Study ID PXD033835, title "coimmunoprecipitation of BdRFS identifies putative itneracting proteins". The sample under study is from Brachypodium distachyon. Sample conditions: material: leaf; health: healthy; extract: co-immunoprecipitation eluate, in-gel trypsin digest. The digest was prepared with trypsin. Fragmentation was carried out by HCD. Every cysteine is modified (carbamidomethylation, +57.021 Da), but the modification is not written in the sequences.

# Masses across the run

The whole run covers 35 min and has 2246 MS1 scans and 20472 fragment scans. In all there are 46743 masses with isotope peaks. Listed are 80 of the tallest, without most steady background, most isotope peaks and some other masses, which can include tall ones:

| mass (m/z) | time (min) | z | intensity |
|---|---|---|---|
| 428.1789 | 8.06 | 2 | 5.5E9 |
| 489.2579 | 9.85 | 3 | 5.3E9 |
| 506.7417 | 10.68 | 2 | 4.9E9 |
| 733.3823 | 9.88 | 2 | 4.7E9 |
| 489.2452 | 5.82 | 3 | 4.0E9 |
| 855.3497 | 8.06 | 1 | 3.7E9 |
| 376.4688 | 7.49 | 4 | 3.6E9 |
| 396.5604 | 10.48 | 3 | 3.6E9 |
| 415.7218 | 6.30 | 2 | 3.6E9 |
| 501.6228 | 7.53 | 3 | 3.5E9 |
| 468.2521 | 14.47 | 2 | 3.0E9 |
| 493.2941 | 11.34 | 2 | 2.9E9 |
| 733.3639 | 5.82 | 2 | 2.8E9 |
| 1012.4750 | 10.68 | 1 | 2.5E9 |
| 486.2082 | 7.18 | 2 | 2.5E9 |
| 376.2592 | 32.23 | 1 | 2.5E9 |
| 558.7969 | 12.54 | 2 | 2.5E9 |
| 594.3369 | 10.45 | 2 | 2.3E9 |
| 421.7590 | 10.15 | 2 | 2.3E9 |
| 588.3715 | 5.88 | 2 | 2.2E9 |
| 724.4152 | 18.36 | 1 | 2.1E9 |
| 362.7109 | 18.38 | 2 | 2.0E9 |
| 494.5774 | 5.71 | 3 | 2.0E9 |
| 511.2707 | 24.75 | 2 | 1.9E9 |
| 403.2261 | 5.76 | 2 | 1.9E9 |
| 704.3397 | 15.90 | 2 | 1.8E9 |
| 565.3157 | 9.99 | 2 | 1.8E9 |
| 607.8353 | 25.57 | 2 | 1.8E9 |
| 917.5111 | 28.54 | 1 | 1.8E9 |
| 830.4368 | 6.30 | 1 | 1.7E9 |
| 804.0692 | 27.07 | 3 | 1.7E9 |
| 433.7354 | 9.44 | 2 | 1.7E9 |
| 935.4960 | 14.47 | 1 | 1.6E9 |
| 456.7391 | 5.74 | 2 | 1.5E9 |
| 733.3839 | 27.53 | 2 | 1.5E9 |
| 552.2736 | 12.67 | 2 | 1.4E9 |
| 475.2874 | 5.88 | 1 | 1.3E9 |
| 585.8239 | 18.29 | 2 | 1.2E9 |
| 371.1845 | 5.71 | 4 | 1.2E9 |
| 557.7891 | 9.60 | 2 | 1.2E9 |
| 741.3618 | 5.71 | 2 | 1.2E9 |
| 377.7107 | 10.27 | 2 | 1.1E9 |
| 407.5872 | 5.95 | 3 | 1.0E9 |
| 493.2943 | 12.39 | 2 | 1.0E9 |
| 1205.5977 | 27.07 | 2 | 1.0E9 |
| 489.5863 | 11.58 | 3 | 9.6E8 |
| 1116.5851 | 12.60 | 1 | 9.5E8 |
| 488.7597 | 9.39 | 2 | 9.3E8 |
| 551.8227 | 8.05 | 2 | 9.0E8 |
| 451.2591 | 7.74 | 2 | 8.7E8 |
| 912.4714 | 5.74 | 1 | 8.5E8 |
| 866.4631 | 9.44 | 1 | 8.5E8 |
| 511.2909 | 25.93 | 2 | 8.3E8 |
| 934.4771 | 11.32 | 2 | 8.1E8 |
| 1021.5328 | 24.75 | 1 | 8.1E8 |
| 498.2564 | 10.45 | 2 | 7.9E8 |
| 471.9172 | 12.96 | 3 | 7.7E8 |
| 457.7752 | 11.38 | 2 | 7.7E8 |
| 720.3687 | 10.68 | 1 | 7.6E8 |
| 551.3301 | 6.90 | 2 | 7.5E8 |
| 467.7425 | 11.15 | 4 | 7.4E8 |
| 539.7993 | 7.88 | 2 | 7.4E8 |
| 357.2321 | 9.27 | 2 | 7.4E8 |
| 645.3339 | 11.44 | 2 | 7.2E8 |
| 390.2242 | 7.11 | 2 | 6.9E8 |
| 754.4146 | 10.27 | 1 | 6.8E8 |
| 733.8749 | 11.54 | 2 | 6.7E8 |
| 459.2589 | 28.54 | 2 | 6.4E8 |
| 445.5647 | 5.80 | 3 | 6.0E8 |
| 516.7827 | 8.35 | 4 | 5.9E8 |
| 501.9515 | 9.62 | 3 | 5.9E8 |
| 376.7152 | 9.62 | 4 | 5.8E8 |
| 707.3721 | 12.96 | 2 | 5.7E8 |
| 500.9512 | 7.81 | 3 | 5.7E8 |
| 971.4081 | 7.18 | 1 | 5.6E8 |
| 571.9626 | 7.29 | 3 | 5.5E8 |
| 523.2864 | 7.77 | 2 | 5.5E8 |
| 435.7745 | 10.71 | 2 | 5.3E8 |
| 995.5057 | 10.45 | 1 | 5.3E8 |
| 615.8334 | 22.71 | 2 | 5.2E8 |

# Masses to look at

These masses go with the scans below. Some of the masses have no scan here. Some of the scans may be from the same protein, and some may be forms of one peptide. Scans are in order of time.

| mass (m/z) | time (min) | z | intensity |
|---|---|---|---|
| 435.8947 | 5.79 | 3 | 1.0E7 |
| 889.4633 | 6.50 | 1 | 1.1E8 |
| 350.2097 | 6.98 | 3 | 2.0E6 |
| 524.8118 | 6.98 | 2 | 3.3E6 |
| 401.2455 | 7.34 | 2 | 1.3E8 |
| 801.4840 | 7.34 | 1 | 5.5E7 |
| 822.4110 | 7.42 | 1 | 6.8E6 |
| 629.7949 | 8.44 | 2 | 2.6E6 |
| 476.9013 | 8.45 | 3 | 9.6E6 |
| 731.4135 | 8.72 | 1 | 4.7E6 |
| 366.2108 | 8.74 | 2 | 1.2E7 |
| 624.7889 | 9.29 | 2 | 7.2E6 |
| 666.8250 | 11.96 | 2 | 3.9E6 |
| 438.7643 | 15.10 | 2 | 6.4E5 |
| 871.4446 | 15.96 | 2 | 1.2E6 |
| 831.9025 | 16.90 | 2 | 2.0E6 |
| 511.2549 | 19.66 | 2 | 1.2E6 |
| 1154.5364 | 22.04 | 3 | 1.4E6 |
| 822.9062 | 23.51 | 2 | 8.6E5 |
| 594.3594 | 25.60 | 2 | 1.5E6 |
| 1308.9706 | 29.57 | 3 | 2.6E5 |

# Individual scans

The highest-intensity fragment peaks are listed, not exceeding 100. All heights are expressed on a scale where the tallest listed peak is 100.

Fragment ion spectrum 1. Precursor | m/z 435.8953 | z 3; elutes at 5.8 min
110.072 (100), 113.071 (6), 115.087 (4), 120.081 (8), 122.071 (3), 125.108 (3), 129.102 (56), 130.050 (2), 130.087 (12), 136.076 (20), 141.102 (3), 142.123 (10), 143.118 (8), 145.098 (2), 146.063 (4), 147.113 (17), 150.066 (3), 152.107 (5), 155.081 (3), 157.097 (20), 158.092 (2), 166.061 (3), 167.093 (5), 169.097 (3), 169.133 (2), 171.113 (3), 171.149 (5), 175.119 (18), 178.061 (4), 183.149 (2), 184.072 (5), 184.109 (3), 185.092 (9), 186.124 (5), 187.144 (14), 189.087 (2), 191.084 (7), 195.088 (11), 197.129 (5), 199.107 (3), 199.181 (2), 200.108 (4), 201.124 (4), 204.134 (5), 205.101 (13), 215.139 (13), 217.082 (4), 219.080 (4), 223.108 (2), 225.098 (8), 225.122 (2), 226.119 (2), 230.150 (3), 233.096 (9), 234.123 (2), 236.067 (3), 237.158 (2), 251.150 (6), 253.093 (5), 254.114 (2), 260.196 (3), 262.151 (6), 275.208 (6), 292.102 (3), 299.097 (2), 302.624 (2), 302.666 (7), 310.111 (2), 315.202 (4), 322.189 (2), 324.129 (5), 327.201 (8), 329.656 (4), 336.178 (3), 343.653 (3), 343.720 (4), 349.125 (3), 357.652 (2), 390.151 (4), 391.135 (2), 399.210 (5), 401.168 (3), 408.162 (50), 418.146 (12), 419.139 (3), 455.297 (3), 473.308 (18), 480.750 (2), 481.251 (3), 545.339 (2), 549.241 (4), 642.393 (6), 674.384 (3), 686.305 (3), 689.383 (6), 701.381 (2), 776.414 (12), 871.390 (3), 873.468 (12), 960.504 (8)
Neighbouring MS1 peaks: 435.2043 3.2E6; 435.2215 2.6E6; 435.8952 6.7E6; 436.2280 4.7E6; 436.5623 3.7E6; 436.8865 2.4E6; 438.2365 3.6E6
Fragment assignments: 129.102: y1-H2O, 473.308: y4, 147.113: y1, 187.144: a2, 215.139: b2, 873.468: y8, 130.087: y1-NH3, 776.414: y7, 960.504: y9, 275.208: y2, 689.383: y6, 197.129: b2-H2O, 455.297: y4-H2O, 481.251: y9++ isotope, 480.750: y9++, 237.158: y4++
Sequences that fit:
- LTMSPSSEPTKK: confident, 99%

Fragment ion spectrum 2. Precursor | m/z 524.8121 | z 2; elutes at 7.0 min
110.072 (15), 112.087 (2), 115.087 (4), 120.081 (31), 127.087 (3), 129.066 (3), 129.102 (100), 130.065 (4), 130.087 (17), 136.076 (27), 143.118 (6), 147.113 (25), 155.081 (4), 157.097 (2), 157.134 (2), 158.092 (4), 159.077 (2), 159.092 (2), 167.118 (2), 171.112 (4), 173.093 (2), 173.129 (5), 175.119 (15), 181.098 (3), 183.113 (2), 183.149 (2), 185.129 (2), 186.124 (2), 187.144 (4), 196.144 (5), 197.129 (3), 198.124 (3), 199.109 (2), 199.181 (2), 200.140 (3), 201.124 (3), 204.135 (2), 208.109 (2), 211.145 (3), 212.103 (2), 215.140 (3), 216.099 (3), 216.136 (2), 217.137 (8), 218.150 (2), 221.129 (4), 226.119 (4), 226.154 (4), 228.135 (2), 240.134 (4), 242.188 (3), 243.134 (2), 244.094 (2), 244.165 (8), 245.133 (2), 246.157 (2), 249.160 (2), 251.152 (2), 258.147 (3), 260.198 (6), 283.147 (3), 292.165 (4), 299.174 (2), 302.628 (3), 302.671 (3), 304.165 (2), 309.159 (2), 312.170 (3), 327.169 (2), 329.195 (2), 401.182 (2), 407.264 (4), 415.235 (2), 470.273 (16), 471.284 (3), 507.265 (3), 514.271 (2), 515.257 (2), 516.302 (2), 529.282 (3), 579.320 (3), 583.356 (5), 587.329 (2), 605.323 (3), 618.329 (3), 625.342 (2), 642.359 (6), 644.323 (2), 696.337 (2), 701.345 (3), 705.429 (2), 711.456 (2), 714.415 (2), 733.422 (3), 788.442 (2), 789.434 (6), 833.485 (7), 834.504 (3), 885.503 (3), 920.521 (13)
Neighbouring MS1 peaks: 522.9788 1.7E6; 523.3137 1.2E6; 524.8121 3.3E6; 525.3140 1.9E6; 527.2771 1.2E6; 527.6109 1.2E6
Fragment assignments: 129.102: y1-H2O, 120.081: Imm-F, 147.113: y1, 130.087: y1-NH3, 920.521: y9, 833.485: y8, 642.359: b7, 260.198: y2, 789.434: b8, 407.264: y3, 242.188: y2-H2O, 216.099: int. SGA, 529.282: b6, 198.124: b2-H2O, 625.342: b7-NH3, 216.136: b2, 199.109: b2-NH3, 327.169: b4-NH3, 705.429: y6, 299.174: int. ANI, 415.235: b5, 516.302: p-NH3++
Sequences that fit:
- KSGAANIFIK: confident, 99%

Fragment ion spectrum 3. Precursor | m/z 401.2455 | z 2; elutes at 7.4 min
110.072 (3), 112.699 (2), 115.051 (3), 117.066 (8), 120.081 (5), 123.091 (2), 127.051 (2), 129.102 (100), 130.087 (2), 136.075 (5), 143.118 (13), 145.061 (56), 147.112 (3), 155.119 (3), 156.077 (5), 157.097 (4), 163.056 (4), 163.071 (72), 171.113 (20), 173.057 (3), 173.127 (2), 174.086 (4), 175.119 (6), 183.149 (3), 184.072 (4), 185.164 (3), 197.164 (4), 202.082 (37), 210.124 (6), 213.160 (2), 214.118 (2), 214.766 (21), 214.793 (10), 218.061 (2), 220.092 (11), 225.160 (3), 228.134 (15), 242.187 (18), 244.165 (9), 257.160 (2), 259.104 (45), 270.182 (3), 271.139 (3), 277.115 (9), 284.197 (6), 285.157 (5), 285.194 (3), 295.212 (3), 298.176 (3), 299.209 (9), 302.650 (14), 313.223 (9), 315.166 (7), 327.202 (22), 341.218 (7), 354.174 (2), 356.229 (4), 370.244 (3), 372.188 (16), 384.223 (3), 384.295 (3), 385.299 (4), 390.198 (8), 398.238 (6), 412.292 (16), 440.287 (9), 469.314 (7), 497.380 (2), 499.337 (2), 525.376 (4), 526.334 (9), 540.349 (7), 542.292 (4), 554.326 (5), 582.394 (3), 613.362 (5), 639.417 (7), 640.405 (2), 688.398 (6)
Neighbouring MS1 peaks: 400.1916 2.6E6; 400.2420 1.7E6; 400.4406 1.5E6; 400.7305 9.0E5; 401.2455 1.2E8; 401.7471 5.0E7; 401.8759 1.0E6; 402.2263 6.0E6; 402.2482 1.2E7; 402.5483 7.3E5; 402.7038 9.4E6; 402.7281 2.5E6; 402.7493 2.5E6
Fragment assignments: 163.071: y2, 145.061: y2-H2O, 259.104: y4-H2O, 202.082: y3-H2O, 327.202: int. VLGG, 171.113: int. AV, 242.187: b2, 372.188: y5-H2O, 412.292: b4, 228.134: int. LGG, 143.118: int. AV-CO, 220.092: y3, 277.115: y4, 313.223: b3, 299.209: int. KAV, 390.198: y5, 639.417: b7, 315.166: int. LGGS, 341.218: int. AVLG, 688.398: y8, 284.197: int. AVL, 542.292: y7-H2O, 525.376: b5, 295.212: b3-H2O, 270.182: int. VLG, 582.394: b6, 115.051: int. GG, 185.164: int. VL-CO, 384.295: a4, 225.160: b2-NH3, 213.160: int. VL, 497.380: a5
Sequences that fit:
- LKAVLGGSG: confident, 99%

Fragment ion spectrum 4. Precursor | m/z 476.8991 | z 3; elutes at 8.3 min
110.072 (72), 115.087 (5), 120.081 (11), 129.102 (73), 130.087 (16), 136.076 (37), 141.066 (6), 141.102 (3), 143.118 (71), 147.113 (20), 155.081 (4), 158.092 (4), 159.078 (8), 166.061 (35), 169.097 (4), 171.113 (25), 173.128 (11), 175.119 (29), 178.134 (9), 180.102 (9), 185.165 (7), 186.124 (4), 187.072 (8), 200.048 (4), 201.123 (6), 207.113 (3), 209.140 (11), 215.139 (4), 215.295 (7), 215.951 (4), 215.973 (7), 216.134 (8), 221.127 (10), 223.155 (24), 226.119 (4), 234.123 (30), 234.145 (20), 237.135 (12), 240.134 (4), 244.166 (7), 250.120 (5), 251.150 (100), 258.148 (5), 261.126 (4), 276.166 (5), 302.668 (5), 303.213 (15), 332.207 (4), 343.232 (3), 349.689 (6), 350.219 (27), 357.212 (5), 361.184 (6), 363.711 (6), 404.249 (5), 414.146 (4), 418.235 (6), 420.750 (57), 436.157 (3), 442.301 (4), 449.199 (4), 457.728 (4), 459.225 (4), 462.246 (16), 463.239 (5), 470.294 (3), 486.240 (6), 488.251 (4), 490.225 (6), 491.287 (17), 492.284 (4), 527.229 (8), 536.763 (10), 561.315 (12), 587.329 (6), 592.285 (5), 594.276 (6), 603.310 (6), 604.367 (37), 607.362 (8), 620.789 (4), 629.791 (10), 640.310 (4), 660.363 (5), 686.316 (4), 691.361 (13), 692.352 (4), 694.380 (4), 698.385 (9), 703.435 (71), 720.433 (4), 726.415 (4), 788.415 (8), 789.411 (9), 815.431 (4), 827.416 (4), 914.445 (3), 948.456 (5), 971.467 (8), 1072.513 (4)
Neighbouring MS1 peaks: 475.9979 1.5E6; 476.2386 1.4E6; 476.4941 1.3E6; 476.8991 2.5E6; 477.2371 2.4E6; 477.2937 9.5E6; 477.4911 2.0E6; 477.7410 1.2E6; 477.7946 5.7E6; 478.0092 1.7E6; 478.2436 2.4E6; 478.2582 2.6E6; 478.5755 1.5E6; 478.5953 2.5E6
Fragment assignments: 110.072: Imm-H, 143.118: a2, 175.119: y1, 171.113: b2, 462.246: y3, 561.315: y4, 629.791: y11++, 536.763: y9++, 971.467: y8, 594.276: y10++, 486.240: y8++, 349.689: y5++, 276.166: y2, 158.092: y1-NH3, 457.728: y7++, 620.789: y11-H2O++, 827.416: y6, 1072.513: y9, 914.445: y7
Sequences that fit:
- AVADTGSEHVWTR: confident, 99%

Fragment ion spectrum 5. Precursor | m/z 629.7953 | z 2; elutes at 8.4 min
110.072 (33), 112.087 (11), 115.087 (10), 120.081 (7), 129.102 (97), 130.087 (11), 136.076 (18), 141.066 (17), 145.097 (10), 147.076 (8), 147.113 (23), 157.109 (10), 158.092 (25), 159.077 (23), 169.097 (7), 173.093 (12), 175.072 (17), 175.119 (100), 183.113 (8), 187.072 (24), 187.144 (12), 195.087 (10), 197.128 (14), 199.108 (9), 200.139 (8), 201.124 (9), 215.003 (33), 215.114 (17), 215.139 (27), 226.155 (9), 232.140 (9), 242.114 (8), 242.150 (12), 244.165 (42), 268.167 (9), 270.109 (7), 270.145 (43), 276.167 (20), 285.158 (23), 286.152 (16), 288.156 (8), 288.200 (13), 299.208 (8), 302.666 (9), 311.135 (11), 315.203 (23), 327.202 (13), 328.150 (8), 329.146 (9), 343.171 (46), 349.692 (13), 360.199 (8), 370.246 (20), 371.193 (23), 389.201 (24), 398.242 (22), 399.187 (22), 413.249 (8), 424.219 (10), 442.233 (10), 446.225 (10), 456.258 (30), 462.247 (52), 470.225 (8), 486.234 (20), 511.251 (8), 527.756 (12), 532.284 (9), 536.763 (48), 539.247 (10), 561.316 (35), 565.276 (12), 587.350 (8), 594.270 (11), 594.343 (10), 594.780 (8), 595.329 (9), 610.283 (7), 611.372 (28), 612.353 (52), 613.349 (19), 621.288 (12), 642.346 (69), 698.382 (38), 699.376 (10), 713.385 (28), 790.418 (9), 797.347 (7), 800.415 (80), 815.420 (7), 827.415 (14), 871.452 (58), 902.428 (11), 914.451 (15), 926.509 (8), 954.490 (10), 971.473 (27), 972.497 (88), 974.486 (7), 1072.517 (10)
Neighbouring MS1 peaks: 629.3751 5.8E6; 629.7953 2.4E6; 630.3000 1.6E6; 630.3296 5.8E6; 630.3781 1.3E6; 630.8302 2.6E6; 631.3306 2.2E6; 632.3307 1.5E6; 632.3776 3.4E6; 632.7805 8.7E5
Against scan 4, this peptide measures about 170.10 Da lighter. The two peak together, so the shorter may have broken off the longer in the ion source. The peaks in common include that scan's y5++, y6, y7, y8, y8++, y9, y9++ and y10++.
Fragment assignments: 175.119: y1, 462.247: y3, 536.763: y9++, 698.382: y5, 561.316: y4, 110.072: Imm-H, 971.473: y8, 158.092: y1-NH3, 187.072: b2, 159.077: a2, 486.234: y8++, 276.167: y2, 914.451: y7, 827.415: y6, 349.692: y5++, 621.288: p-NH3++, 527.756: y9-H2O++, 594.270: y10++, 112.087: Imm-R-NH3, 1072.517: y9, 157.109: y1-H2O, 270.109: b3-H2O, 797.347: b8
Sequences that fit:
- ADTGSEHVWTR: confident, 99%

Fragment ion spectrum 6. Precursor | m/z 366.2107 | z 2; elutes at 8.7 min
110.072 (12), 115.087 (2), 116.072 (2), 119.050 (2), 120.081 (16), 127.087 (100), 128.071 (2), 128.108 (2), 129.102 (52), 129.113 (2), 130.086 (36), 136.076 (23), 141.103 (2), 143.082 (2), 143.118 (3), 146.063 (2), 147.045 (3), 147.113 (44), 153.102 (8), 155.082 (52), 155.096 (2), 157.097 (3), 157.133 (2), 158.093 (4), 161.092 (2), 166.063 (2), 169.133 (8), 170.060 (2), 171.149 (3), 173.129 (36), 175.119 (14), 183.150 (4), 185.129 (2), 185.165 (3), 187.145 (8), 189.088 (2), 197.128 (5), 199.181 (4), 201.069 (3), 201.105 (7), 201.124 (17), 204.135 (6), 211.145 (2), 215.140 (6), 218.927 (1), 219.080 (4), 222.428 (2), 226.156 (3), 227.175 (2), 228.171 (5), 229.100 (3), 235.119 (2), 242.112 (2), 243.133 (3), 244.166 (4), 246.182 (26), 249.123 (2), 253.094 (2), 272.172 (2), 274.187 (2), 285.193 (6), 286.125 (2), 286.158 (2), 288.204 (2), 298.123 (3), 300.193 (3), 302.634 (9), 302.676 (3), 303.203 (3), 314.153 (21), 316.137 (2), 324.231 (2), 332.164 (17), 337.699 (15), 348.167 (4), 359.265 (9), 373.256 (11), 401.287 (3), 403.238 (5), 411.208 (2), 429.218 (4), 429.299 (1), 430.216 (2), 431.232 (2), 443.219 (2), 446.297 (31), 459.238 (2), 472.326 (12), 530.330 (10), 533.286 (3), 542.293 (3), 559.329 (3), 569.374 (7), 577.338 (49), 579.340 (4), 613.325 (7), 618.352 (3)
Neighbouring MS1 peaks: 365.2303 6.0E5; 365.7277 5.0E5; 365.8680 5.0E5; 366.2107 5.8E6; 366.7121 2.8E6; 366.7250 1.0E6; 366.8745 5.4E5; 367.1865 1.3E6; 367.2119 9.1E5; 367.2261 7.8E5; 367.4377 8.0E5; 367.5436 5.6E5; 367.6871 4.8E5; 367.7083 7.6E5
Fragment assignments: 127.087: a2, 129.102: y1-H2O, 155.082: b2, 577.338: y5, 147.113: y1, 173.129: int. SL-CO, 130.086: y1-NH3, 446.297: y4, 246.182: y2, 314.153: int. MSL-H2O, 332.164: int. MSL, 201.124: int. SL, 337.699: y6++, 359.265: y3, 201.105: int. PM-CO, 215.140: y4-NH3++, 228.171: y2-H2O, 219.080: int. MS, 429.218: int. PMSL, 300.193: int. SLV, 559.329: y5-H2O, 229.100: int. PM, 201.069: int. MS-H2O, 431.232: int. MSLV, 286.125: b3
Sequences that fit:
- GPMSLVK: confident, 99%

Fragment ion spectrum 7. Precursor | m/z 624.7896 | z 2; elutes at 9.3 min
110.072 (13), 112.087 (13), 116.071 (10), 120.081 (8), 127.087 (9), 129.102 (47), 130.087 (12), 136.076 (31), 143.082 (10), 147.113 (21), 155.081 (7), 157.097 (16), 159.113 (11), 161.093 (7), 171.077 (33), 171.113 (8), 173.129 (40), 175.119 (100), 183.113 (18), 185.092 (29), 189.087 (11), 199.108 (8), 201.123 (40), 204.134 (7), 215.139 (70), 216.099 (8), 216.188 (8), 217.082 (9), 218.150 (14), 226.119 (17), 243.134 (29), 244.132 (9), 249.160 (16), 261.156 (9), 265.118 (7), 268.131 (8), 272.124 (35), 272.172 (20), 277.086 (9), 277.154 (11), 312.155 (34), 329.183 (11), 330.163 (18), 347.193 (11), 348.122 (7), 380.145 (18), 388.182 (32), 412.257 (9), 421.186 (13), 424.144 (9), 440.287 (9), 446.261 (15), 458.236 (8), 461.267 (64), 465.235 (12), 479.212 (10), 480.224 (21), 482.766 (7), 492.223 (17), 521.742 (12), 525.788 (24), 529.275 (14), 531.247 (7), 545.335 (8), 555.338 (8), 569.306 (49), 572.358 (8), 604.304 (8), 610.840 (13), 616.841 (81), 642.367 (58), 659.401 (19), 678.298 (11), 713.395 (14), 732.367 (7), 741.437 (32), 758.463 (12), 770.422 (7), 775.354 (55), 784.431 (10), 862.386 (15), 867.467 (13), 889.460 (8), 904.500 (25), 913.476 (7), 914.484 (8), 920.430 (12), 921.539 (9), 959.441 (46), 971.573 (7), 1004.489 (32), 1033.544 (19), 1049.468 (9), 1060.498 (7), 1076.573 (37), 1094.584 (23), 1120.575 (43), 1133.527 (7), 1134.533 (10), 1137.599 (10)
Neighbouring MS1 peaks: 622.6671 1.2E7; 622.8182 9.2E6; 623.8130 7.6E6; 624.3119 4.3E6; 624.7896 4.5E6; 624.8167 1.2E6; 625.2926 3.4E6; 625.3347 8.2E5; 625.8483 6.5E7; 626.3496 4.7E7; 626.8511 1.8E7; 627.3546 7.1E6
Fragment assignments: 775.354: y6, 129.102: y1-H2O, 959.441: y8, 272.124: b3-H2O, 171.077: b2-H2O, 388.182: y6++, 480.224: y8++, 147.113: y1, 492.223: y4, 862.386: y7, 421.186: y3, 130.087: y1-NH3, 521.742: y9-H2O++, 189.087: b2, 678.298: y5, 261.156: y2, 244.132: y2-NH3, 161.093: a2, 1060.498: y9
Sequences that fit:
- STTPSPWACNK: confident, 99%

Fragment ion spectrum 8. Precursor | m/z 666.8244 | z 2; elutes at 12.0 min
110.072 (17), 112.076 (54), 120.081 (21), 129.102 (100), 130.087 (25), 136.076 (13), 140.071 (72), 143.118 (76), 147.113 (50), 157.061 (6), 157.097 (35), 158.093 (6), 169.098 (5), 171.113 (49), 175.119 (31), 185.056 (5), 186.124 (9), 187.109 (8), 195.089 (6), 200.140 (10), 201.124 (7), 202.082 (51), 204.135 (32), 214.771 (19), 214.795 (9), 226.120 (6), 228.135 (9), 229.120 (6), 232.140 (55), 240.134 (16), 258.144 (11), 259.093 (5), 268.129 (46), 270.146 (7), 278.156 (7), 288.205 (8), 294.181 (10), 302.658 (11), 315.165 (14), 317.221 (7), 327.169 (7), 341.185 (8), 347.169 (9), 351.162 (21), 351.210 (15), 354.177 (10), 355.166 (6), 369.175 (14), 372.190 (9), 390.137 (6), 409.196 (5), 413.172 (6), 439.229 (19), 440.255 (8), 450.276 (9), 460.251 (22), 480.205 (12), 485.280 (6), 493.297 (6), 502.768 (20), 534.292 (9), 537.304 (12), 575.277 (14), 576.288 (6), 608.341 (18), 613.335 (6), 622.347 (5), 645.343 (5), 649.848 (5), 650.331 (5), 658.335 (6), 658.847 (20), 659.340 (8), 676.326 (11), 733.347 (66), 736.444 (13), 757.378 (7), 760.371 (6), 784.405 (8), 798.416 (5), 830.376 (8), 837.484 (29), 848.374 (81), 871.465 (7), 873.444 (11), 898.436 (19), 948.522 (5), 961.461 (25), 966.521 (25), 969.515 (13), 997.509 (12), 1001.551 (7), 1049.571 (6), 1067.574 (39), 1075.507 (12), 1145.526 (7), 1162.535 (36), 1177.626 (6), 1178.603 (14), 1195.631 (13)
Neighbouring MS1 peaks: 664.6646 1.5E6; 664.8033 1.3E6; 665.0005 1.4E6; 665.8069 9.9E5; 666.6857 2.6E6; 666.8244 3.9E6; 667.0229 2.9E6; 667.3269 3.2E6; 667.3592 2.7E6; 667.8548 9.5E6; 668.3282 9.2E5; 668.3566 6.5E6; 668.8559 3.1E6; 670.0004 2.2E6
Fragment assignments: 848.374: y8, 143.118: a2, 733.347: y7, 232.140: y2, 171.113: b2, 1162.535: y11, 175.119: y1, 961.461: y9, 460.251: y4, 240.134: b3-H2O, 315.165: int. SNL, 575.277: y5, 1075.507: y10, 676.326: y6, 258.144: b3, 354.177: b4-H2O, 347.169: y3, 372.190: b4, 158.093: y1-NH3
Sequences that fit:
- AVSNLDGTDLDGR: confident, 99%

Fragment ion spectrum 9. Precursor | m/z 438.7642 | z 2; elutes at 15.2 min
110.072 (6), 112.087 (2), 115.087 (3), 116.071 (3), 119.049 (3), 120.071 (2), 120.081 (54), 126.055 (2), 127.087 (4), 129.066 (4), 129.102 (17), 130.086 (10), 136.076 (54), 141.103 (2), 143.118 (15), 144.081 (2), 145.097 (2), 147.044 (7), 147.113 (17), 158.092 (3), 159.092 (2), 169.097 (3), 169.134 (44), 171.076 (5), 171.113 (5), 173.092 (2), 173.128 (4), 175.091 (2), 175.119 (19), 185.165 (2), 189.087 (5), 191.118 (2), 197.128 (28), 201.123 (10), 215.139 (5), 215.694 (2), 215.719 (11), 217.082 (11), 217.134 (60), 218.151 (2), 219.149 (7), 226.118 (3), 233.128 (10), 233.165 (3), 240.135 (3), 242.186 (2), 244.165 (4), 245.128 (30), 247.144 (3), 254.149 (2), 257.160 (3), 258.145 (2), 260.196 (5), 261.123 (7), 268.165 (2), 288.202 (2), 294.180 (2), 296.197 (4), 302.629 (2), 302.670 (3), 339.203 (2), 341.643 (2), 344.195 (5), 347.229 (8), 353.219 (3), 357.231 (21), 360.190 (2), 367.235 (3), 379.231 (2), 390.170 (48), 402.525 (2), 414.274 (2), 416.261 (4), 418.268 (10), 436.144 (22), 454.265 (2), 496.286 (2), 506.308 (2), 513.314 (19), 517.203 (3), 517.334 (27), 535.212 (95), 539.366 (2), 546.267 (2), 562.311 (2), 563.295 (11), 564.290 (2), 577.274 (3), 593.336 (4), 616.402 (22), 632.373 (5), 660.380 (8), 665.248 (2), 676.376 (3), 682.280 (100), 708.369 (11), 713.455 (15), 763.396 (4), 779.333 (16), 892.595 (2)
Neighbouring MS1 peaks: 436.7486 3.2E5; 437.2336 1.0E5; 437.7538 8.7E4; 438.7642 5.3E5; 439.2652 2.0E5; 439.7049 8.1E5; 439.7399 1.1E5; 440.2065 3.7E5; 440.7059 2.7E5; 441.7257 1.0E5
Fragment assignments: 136.076: Imm-Y, 517.334: y5, 616.402: y6, 357.231: y7++, 129.102: y1-H2O, 147.113: y1, 713.455: y7, 201.123: y4-NH3++, 130.086: y1-NH3, 233.128: a2, 418.268: y4, 347.229: y3, 261.123: b2, 260.196: y2, 296.197: int. PVV, 367.235: int. PVVA, 240.135: int. VAS-H2O, 258.145: int. VAS, 454.265: int. PVVAS, 360.190: b3, 242.186: y2-H2O
Sequences that fit:
- YPVVASLK: confident, 99%

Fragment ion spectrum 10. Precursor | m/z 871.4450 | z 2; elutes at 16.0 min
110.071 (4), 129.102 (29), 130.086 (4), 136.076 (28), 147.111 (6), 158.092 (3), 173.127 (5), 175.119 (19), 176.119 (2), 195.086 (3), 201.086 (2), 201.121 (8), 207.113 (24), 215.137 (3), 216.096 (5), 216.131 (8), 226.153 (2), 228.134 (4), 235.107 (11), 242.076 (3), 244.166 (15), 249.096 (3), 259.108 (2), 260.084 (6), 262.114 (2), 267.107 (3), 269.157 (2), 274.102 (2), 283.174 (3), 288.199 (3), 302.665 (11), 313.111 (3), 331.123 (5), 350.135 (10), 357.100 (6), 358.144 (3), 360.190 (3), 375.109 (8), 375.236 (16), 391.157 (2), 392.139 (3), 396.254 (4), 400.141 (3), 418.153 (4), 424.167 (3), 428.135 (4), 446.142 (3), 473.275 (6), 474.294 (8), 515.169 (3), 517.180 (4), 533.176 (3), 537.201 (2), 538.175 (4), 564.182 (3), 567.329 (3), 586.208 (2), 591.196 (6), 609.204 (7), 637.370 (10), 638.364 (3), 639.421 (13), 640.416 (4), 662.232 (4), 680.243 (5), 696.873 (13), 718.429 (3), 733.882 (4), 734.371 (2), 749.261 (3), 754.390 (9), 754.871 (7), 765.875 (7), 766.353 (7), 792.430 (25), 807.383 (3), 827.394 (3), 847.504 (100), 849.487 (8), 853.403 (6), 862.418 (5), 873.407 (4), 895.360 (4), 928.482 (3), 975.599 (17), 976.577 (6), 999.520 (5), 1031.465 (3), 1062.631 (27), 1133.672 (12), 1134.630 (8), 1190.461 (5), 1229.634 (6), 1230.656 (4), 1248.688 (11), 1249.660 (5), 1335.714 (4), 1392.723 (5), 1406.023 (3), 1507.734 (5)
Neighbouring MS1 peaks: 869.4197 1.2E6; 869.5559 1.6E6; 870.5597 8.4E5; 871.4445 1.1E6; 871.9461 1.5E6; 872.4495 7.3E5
Fragment assignments: 847.504: y7, 136.076: Imm-Y, 1062.631: y9, 207.113: a2, 175.119: y1, 975.599: y8, 375.236: y3, 696.873: y13++, 1133.672: y10, 1248.688: y11, 235.107: b2, 637.370: y5, 350.135: b3, 754.390: y14++, 201.121: int. SI, 609.204: b6, 473.275: int. PIYV, 591.196: b6-H2O, 173.127: int. SI-CO, 680.243: b7, 1392.723: y13, 331.123: int. GSDA, 1335.714: y12, 662.232: b7-H2O, 749.261: b8-H2O, 288.199: y2, 827.394: y15-NH3++, 567.329: y10++, 158.092: y1-NH3, 226.153: int. KP, 274.102: int. SDA
Sequences that fit:
- AYDGSDASKPIYVSIR: confident, 99%

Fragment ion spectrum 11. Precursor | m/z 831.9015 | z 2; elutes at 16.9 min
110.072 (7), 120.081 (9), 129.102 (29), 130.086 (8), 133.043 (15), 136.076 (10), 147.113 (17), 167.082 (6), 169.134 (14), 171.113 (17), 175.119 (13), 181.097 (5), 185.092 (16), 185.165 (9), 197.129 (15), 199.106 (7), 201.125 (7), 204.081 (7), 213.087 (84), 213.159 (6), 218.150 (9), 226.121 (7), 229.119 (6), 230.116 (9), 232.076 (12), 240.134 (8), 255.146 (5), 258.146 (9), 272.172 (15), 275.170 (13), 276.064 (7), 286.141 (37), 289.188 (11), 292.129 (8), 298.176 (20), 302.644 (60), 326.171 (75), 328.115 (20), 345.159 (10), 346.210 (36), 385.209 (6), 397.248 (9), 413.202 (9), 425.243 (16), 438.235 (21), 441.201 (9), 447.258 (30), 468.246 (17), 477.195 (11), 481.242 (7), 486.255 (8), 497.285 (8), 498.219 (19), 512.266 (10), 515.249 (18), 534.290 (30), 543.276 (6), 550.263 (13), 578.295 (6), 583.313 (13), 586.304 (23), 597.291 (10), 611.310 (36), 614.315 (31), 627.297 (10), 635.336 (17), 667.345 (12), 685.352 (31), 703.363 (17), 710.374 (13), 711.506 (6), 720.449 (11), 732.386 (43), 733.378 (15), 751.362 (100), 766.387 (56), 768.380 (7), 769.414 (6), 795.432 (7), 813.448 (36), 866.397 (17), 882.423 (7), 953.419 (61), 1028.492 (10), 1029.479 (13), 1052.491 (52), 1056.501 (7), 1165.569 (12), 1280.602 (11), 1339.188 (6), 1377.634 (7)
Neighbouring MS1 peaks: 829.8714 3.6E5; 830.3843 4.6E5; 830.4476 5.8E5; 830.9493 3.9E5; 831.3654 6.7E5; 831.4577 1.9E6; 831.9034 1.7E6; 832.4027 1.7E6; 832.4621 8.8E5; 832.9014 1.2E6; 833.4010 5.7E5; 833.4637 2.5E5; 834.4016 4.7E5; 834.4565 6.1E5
Fragment assignments: 751.362: y6, 326.171: int. PDI, 953.419: y8, 1052.491: y9, 286.141: b3, 611.310: b6, 129.102: y1-H2O, 438.235: y3, 328.115: int. DPD, 498.219: b5, 147.113: y1, 171.113: b2, 866.397: y7, 425.243: int. PDIV, 710.374: b7, 275.170: y2, 1165.569: y10, 1280.602: y11, 477.195: int. PSEY, 136.076: Imm-Y, 627.297: int. PDIVSD, 258.146: a3, 441.201: int. DPDI, 130.086: y1-NH3, 1377.634: y12
Sequences that fit:
- LGDPDIVSDPSEYQK: confident, 99%

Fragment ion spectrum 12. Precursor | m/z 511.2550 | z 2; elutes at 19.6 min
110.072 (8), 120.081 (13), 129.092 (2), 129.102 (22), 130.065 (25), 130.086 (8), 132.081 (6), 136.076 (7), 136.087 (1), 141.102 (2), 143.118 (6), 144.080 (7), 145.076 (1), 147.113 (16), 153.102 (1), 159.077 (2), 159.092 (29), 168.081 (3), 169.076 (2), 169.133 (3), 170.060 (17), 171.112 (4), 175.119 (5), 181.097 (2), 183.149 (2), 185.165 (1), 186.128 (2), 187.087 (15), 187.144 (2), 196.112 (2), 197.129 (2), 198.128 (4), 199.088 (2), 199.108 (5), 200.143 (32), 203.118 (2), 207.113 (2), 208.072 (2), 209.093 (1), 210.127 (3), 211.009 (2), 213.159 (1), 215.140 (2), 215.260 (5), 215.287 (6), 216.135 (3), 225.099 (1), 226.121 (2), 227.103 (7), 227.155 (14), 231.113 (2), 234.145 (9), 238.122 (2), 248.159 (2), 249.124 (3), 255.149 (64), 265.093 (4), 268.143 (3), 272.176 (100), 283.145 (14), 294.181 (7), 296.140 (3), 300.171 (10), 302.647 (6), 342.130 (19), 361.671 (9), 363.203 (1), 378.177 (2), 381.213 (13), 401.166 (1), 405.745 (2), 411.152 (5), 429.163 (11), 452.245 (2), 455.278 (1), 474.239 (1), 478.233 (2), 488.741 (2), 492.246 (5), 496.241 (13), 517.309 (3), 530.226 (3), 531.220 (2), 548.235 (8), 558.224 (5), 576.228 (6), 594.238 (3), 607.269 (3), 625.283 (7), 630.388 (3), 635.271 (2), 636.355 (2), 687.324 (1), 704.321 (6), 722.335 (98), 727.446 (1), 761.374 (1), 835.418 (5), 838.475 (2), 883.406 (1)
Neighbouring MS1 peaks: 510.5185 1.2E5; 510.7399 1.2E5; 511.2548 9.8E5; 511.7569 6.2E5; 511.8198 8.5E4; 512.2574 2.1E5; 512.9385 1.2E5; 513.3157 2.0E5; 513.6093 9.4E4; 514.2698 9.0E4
Fragment assignments: 272.176: a2, 722.335: y6, 159.092: Imm-W, 129.102: y1-H2O, 342.130: int. PED, 147.113: y1, 120.081: Imm-F, 381.213: y3, 496.241: y4, 429.163: int. PEDS, 300.171: b2, 361.671: y6++, 130.086: y1-NH3, 227.103: int. PE, 625.283: y5, 294.181: y2, 704.321: y6-H2O, 576.228: int. PEDSF, 199.108: int. PE-CO, 835.418: y7, 607.269: y5-H2O, 478.233: y4-H2O, 363.203: y3-H2O, 209.093: int. PE-H2O
Sequences that fit:
- WLPEDSFK: confident, 99%

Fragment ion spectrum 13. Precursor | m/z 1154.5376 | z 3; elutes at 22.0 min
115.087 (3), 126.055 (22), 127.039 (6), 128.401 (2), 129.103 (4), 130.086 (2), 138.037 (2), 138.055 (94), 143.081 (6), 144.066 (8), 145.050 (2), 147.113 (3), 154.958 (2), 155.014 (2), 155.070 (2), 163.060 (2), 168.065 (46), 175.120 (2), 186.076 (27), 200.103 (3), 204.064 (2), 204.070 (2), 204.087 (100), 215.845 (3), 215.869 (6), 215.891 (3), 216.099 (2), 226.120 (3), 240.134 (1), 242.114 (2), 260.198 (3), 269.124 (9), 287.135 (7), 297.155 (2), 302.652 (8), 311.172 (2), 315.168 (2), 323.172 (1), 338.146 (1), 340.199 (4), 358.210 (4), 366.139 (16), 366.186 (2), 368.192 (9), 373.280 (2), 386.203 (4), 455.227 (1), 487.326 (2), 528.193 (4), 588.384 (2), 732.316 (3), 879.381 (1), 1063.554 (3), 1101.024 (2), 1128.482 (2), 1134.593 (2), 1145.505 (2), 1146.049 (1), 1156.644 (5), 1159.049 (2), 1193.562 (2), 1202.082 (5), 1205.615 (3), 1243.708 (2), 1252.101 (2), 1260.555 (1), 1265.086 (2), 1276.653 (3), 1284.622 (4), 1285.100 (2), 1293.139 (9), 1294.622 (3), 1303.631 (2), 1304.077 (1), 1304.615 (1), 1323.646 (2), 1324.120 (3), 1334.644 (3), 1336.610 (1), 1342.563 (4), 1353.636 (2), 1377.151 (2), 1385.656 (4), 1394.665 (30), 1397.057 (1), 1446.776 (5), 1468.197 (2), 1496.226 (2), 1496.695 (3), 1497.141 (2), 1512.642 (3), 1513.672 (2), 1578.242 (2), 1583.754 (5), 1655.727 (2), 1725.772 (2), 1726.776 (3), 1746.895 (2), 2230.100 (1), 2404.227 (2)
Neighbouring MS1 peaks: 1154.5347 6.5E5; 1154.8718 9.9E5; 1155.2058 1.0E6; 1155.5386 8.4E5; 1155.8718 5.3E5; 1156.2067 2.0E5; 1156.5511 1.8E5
Fragment assignments: 204.087: HexNAc, 138.055: HexNAc fragment, 168.065: HexNAc-2H2O, 1394.665: Y1++, 186.076: HexNAc-H2O, 366.139: HexHexNAc, 269.124: b4-H2O, 1293.139: Y0++, 368.192: b5-H2O, 144.066: HexNAc fragment, 287.135: b4, 143.081: b2, 528.193: Hex2HexNAc, 358.210: a5, 129.103: y1-H2O, 386.203: b5, 1342.563: b13, 115.087: a2, 200.103: b3, 147.113: y1, 732.316: b9, 1726.776: b18 isotope, 260.198: y2, 1243.708: y13, 373.280: y3, 1725.772: b18, 315.168: int. AGSV, 1496.226: Y2++, 487.326: y4, 216.099: int. NT, 130.086: y1-NH3, 455.227: b6-H2O, 879.381: b10
Sequences that fit:
- AAGSVSSGDFYYHGLAAAGNTTNLIK, glycosylated (about 876 Da of glycan, composition uncertain): probable, 90%

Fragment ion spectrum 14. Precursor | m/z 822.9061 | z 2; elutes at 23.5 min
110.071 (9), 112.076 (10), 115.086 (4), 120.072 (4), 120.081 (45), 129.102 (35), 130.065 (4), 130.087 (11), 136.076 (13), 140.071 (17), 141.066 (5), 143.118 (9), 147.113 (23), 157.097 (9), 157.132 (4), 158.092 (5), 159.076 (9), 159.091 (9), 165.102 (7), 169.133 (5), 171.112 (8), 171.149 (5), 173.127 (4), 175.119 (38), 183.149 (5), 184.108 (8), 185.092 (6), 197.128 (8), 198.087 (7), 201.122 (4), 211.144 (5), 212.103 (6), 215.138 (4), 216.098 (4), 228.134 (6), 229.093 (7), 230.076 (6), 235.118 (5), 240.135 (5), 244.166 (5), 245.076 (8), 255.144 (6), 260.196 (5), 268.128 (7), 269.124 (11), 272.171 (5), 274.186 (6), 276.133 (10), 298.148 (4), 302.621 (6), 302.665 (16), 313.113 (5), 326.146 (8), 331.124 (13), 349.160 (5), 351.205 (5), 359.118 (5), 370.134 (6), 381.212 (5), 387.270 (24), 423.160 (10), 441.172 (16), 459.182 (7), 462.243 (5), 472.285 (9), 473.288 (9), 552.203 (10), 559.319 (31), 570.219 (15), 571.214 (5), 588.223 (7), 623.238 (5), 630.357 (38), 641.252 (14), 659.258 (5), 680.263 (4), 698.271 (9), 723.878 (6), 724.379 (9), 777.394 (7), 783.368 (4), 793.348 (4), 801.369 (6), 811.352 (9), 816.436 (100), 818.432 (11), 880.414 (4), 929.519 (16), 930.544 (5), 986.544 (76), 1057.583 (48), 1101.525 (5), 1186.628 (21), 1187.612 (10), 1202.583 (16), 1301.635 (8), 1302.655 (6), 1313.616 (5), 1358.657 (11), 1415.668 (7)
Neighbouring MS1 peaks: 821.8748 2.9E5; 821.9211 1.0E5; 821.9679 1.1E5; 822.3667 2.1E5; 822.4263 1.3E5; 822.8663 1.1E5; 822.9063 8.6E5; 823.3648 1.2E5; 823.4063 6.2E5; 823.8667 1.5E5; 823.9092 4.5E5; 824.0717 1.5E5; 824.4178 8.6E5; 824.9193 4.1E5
Fragment assignments: 816.436: y7, 986.544: y9, 1057.583: y10, 630.357: y6, 175.119: y1, 559.319: y5, 387.270: y3, 1186.628: y11, 929.519: y8, 441.172: b6-H2O, 570.219: b7-H2O, 641.252: b8-H2O, 331.124: int. TGGD, 1358.657: y13, 269.124: b4-H2O, 811.352: b10-H2O, 143.118: int. GI-CO, 159.091: Imm-W, 698.271: b9-H2O, 159.076: int. GT, 245.076: int. DE, 1301.635: y12, 171.112: int. GI, 326.146: b5-H2O, 1415.668: y14, 459.182: b6, 198.087: int. GTG-H2O, 588.223: b7, 274.186: y2, 230.076: int. GGD, 212.103: b3-H2O, 359.118: int. GGDE, 141.066: int. GT-H2O, 158.092: y1-NH3, 659.258: b8, 216.098: int. GTG
Sequences that fit:
- AGTGGDEAGIWAGDLVR: confident, 99%

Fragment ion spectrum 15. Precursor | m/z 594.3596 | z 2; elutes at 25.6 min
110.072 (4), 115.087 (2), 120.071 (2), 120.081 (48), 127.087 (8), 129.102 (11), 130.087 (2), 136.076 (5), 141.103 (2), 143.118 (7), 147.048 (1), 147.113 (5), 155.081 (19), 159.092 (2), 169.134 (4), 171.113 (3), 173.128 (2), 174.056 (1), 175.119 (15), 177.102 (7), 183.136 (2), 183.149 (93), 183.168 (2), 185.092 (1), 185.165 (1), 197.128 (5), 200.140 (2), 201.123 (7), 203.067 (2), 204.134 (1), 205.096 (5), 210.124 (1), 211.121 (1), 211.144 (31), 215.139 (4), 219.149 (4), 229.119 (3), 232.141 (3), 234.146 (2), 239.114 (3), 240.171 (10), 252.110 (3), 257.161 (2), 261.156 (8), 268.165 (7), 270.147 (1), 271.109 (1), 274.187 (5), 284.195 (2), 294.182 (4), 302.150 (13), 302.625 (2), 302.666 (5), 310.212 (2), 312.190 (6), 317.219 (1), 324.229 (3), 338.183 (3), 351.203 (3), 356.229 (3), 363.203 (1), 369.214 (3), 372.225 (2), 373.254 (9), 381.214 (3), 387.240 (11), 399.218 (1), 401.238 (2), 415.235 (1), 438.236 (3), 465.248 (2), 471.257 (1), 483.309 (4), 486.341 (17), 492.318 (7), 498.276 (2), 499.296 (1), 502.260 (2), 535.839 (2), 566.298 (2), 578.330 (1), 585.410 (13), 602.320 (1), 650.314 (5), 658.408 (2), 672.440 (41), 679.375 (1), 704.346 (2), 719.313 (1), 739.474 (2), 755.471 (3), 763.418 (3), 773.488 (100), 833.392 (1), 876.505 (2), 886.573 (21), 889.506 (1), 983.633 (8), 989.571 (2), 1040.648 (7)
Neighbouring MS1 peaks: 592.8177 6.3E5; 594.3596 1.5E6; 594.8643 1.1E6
Fragment assignments: 773.488: y7, 183.149: int. PI-CO, 120.081: Imm-F, 672.440: y6, 211.144: int. PI, 886.573: y8, 155.081: int. GP, 486.341: y4, 175.119: y1, 302.150: b3, 585.410: y5, 387.240: a4, 373.254: y3, 983.633: y9, 127.087: int. GP-CO, 492.318: y9++, 177.102: a2, 268.165: int. GPI, 1040.648: y10, 312.190: int. PIT, 197.128: int. IT-H2O, 205.096: b2, 274.187: y2, 483.309: y9-H2O++, 294.182: int. PIT-H2O, 215.139: int. IT, 369.214: int. GPIT, 755.471: y7-H2O, 356.229: y3-NH3, 257.161: y2-NH3, 498.276: b5-H2O, 401.238: int. ITSV, 415.235: b4
Sequences that fit:
- FGPITSVIVVR: confident, 99%

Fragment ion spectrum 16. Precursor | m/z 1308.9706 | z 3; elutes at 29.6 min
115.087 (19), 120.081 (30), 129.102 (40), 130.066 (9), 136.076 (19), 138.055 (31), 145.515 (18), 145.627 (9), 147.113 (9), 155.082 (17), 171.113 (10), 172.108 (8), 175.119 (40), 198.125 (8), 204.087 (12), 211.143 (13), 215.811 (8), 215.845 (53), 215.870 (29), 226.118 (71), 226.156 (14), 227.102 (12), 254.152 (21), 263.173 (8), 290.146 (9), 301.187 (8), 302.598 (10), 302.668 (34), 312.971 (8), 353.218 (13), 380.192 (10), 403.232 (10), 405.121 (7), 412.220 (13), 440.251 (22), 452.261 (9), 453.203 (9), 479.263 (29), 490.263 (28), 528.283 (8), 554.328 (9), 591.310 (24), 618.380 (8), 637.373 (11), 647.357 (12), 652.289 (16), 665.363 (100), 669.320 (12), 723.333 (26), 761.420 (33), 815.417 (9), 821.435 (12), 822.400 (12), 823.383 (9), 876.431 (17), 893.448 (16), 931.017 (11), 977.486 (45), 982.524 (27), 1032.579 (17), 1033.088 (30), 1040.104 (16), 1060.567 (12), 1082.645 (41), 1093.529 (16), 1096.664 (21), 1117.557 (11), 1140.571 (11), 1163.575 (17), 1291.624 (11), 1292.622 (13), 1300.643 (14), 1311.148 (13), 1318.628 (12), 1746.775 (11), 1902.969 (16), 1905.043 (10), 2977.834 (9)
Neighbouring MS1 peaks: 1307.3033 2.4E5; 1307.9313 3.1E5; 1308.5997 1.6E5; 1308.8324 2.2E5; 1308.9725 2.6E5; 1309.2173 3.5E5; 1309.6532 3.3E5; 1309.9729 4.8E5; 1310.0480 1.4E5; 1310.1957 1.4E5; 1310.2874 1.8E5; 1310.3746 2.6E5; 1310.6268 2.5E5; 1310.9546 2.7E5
Fragment assignments: nothing assigned
Sequences that fit: no confident match

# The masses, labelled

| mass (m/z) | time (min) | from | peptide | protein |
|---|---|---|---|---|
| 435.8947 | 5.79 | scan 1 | LTMSPSSEPTKK | Peptidase A1 domain-containing protein (I1IFX1) |
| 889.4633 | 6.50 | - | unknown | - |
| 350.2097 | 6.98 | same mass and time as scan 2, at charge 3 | KSGAANIFIK | Polyadenylate-binding protein (I1I2S0) |
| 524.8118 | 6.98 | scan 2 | KSGAANIFIK | Polyadenylate-binding protein (I1I2S0) |
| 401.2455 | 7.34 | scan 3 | LKAVLGGSG | Germin-like protein (A0A2K2D1T6) |
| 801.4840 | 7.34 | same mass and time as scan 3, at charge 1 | LKAVLGGSG | Germin-like protein (A0A2K2D1T6) |
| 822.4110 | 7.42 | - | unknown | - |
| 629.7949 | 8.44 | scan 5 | ADTGSEHVWTR | Peptidase A1 domain-containing protein (I1IFX1) |
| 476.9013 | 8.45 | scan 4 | AVADTGSEHVWTR | Peptidase A1 domain-containing protein (I1IFX1) |
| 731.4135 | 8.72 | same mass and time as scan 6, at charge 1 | GPMSLVK | Peptidase A1 domain-containing protein (I1IFX1) |
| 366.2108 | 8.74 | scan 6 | GPMSLVK | Peptidase A1 domain-containing protein (I1IFX1) |
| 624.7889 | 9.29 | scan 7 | STTPSPWACNK | Peptidase A1 domain-containing protein (I1IFX1) |
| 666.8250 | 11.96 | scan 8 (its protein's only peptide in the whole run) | AVSNLDGTDLDGR | RRM domain-containing protein (I1H523) (rests on one peptide) |
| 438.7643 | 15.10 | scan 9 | YPVVASLK | Cytochrome b5 heme-binding domain-containing protein (I1IDE2) |
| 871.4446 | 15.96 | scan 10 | AYDGSDASKPIYVSIR | Cytochrome b5 heme-binding domain-containing protein (I1IDE2) |
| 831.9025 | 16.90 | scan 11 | LGDPDIVSDPSEYQK | Prokaryotic-type class I peptide chain release factors domain-containing protein (I1IJQ2) |
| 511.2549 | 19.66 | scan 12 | WLPEDSFK | Peptidase A1 domain-containing protein (I1IFX1) |
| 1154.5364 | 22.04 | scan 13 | AAGSVSSGDFYYHGLAAAGNTTNLIK carrying about 876 Da of N-glycan of unsettled composition | Germin-like protein (A0A2K2D1T6) |
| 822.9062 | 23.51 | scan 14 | AGTGGDEAGIWAGDLVR | Prokaryotic-type class I peptide chain release factors domain-containing protein (I1IJQ2) |
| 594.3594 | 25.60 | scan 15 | FGPITSVIVVR | Polyadenylate-binding protein (I1I2S0) |
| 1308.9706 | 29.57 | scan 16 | unknown | - |

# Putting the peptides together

- Scans 1, 4, 5, 6, 7 and 12: 6 peptides of Peptidase A1 domain-containing protein (LOC104583891, I1IFX1). These scans cover residues 115-127, 171-181, 208-219, 247-253 and 336-343 of its 489 residues.
- Scans 2 and 15: 2 peptides of Polyadenylate-binding protein (LOC100828713, I1I2S0). These scans cover residues 126-135 and 244-254 of its 663 residues.
- Scans 3 and 13: 2 peptides of Germin-like protein (BRADI_3g37680v3, A0A2K2D1T6). These scans cover residues 97-122 and 258-266 of its 266 residues.
- Scans 9 and 10: 2 peptides of Cytochrome b5 heme-binding domain-containing protein (LOC100825612, I1IDE2). These scans cover residues 12-27 and 94-101 of its 101 residues.
- Scans 11 and 14: 2 peptides of Prokaryotic-type class I peptide chain release factors domain-containing protein (LOC100835769, I1IJQ2). These scans cover residues 68-82 and 166-182 of its 411 residues.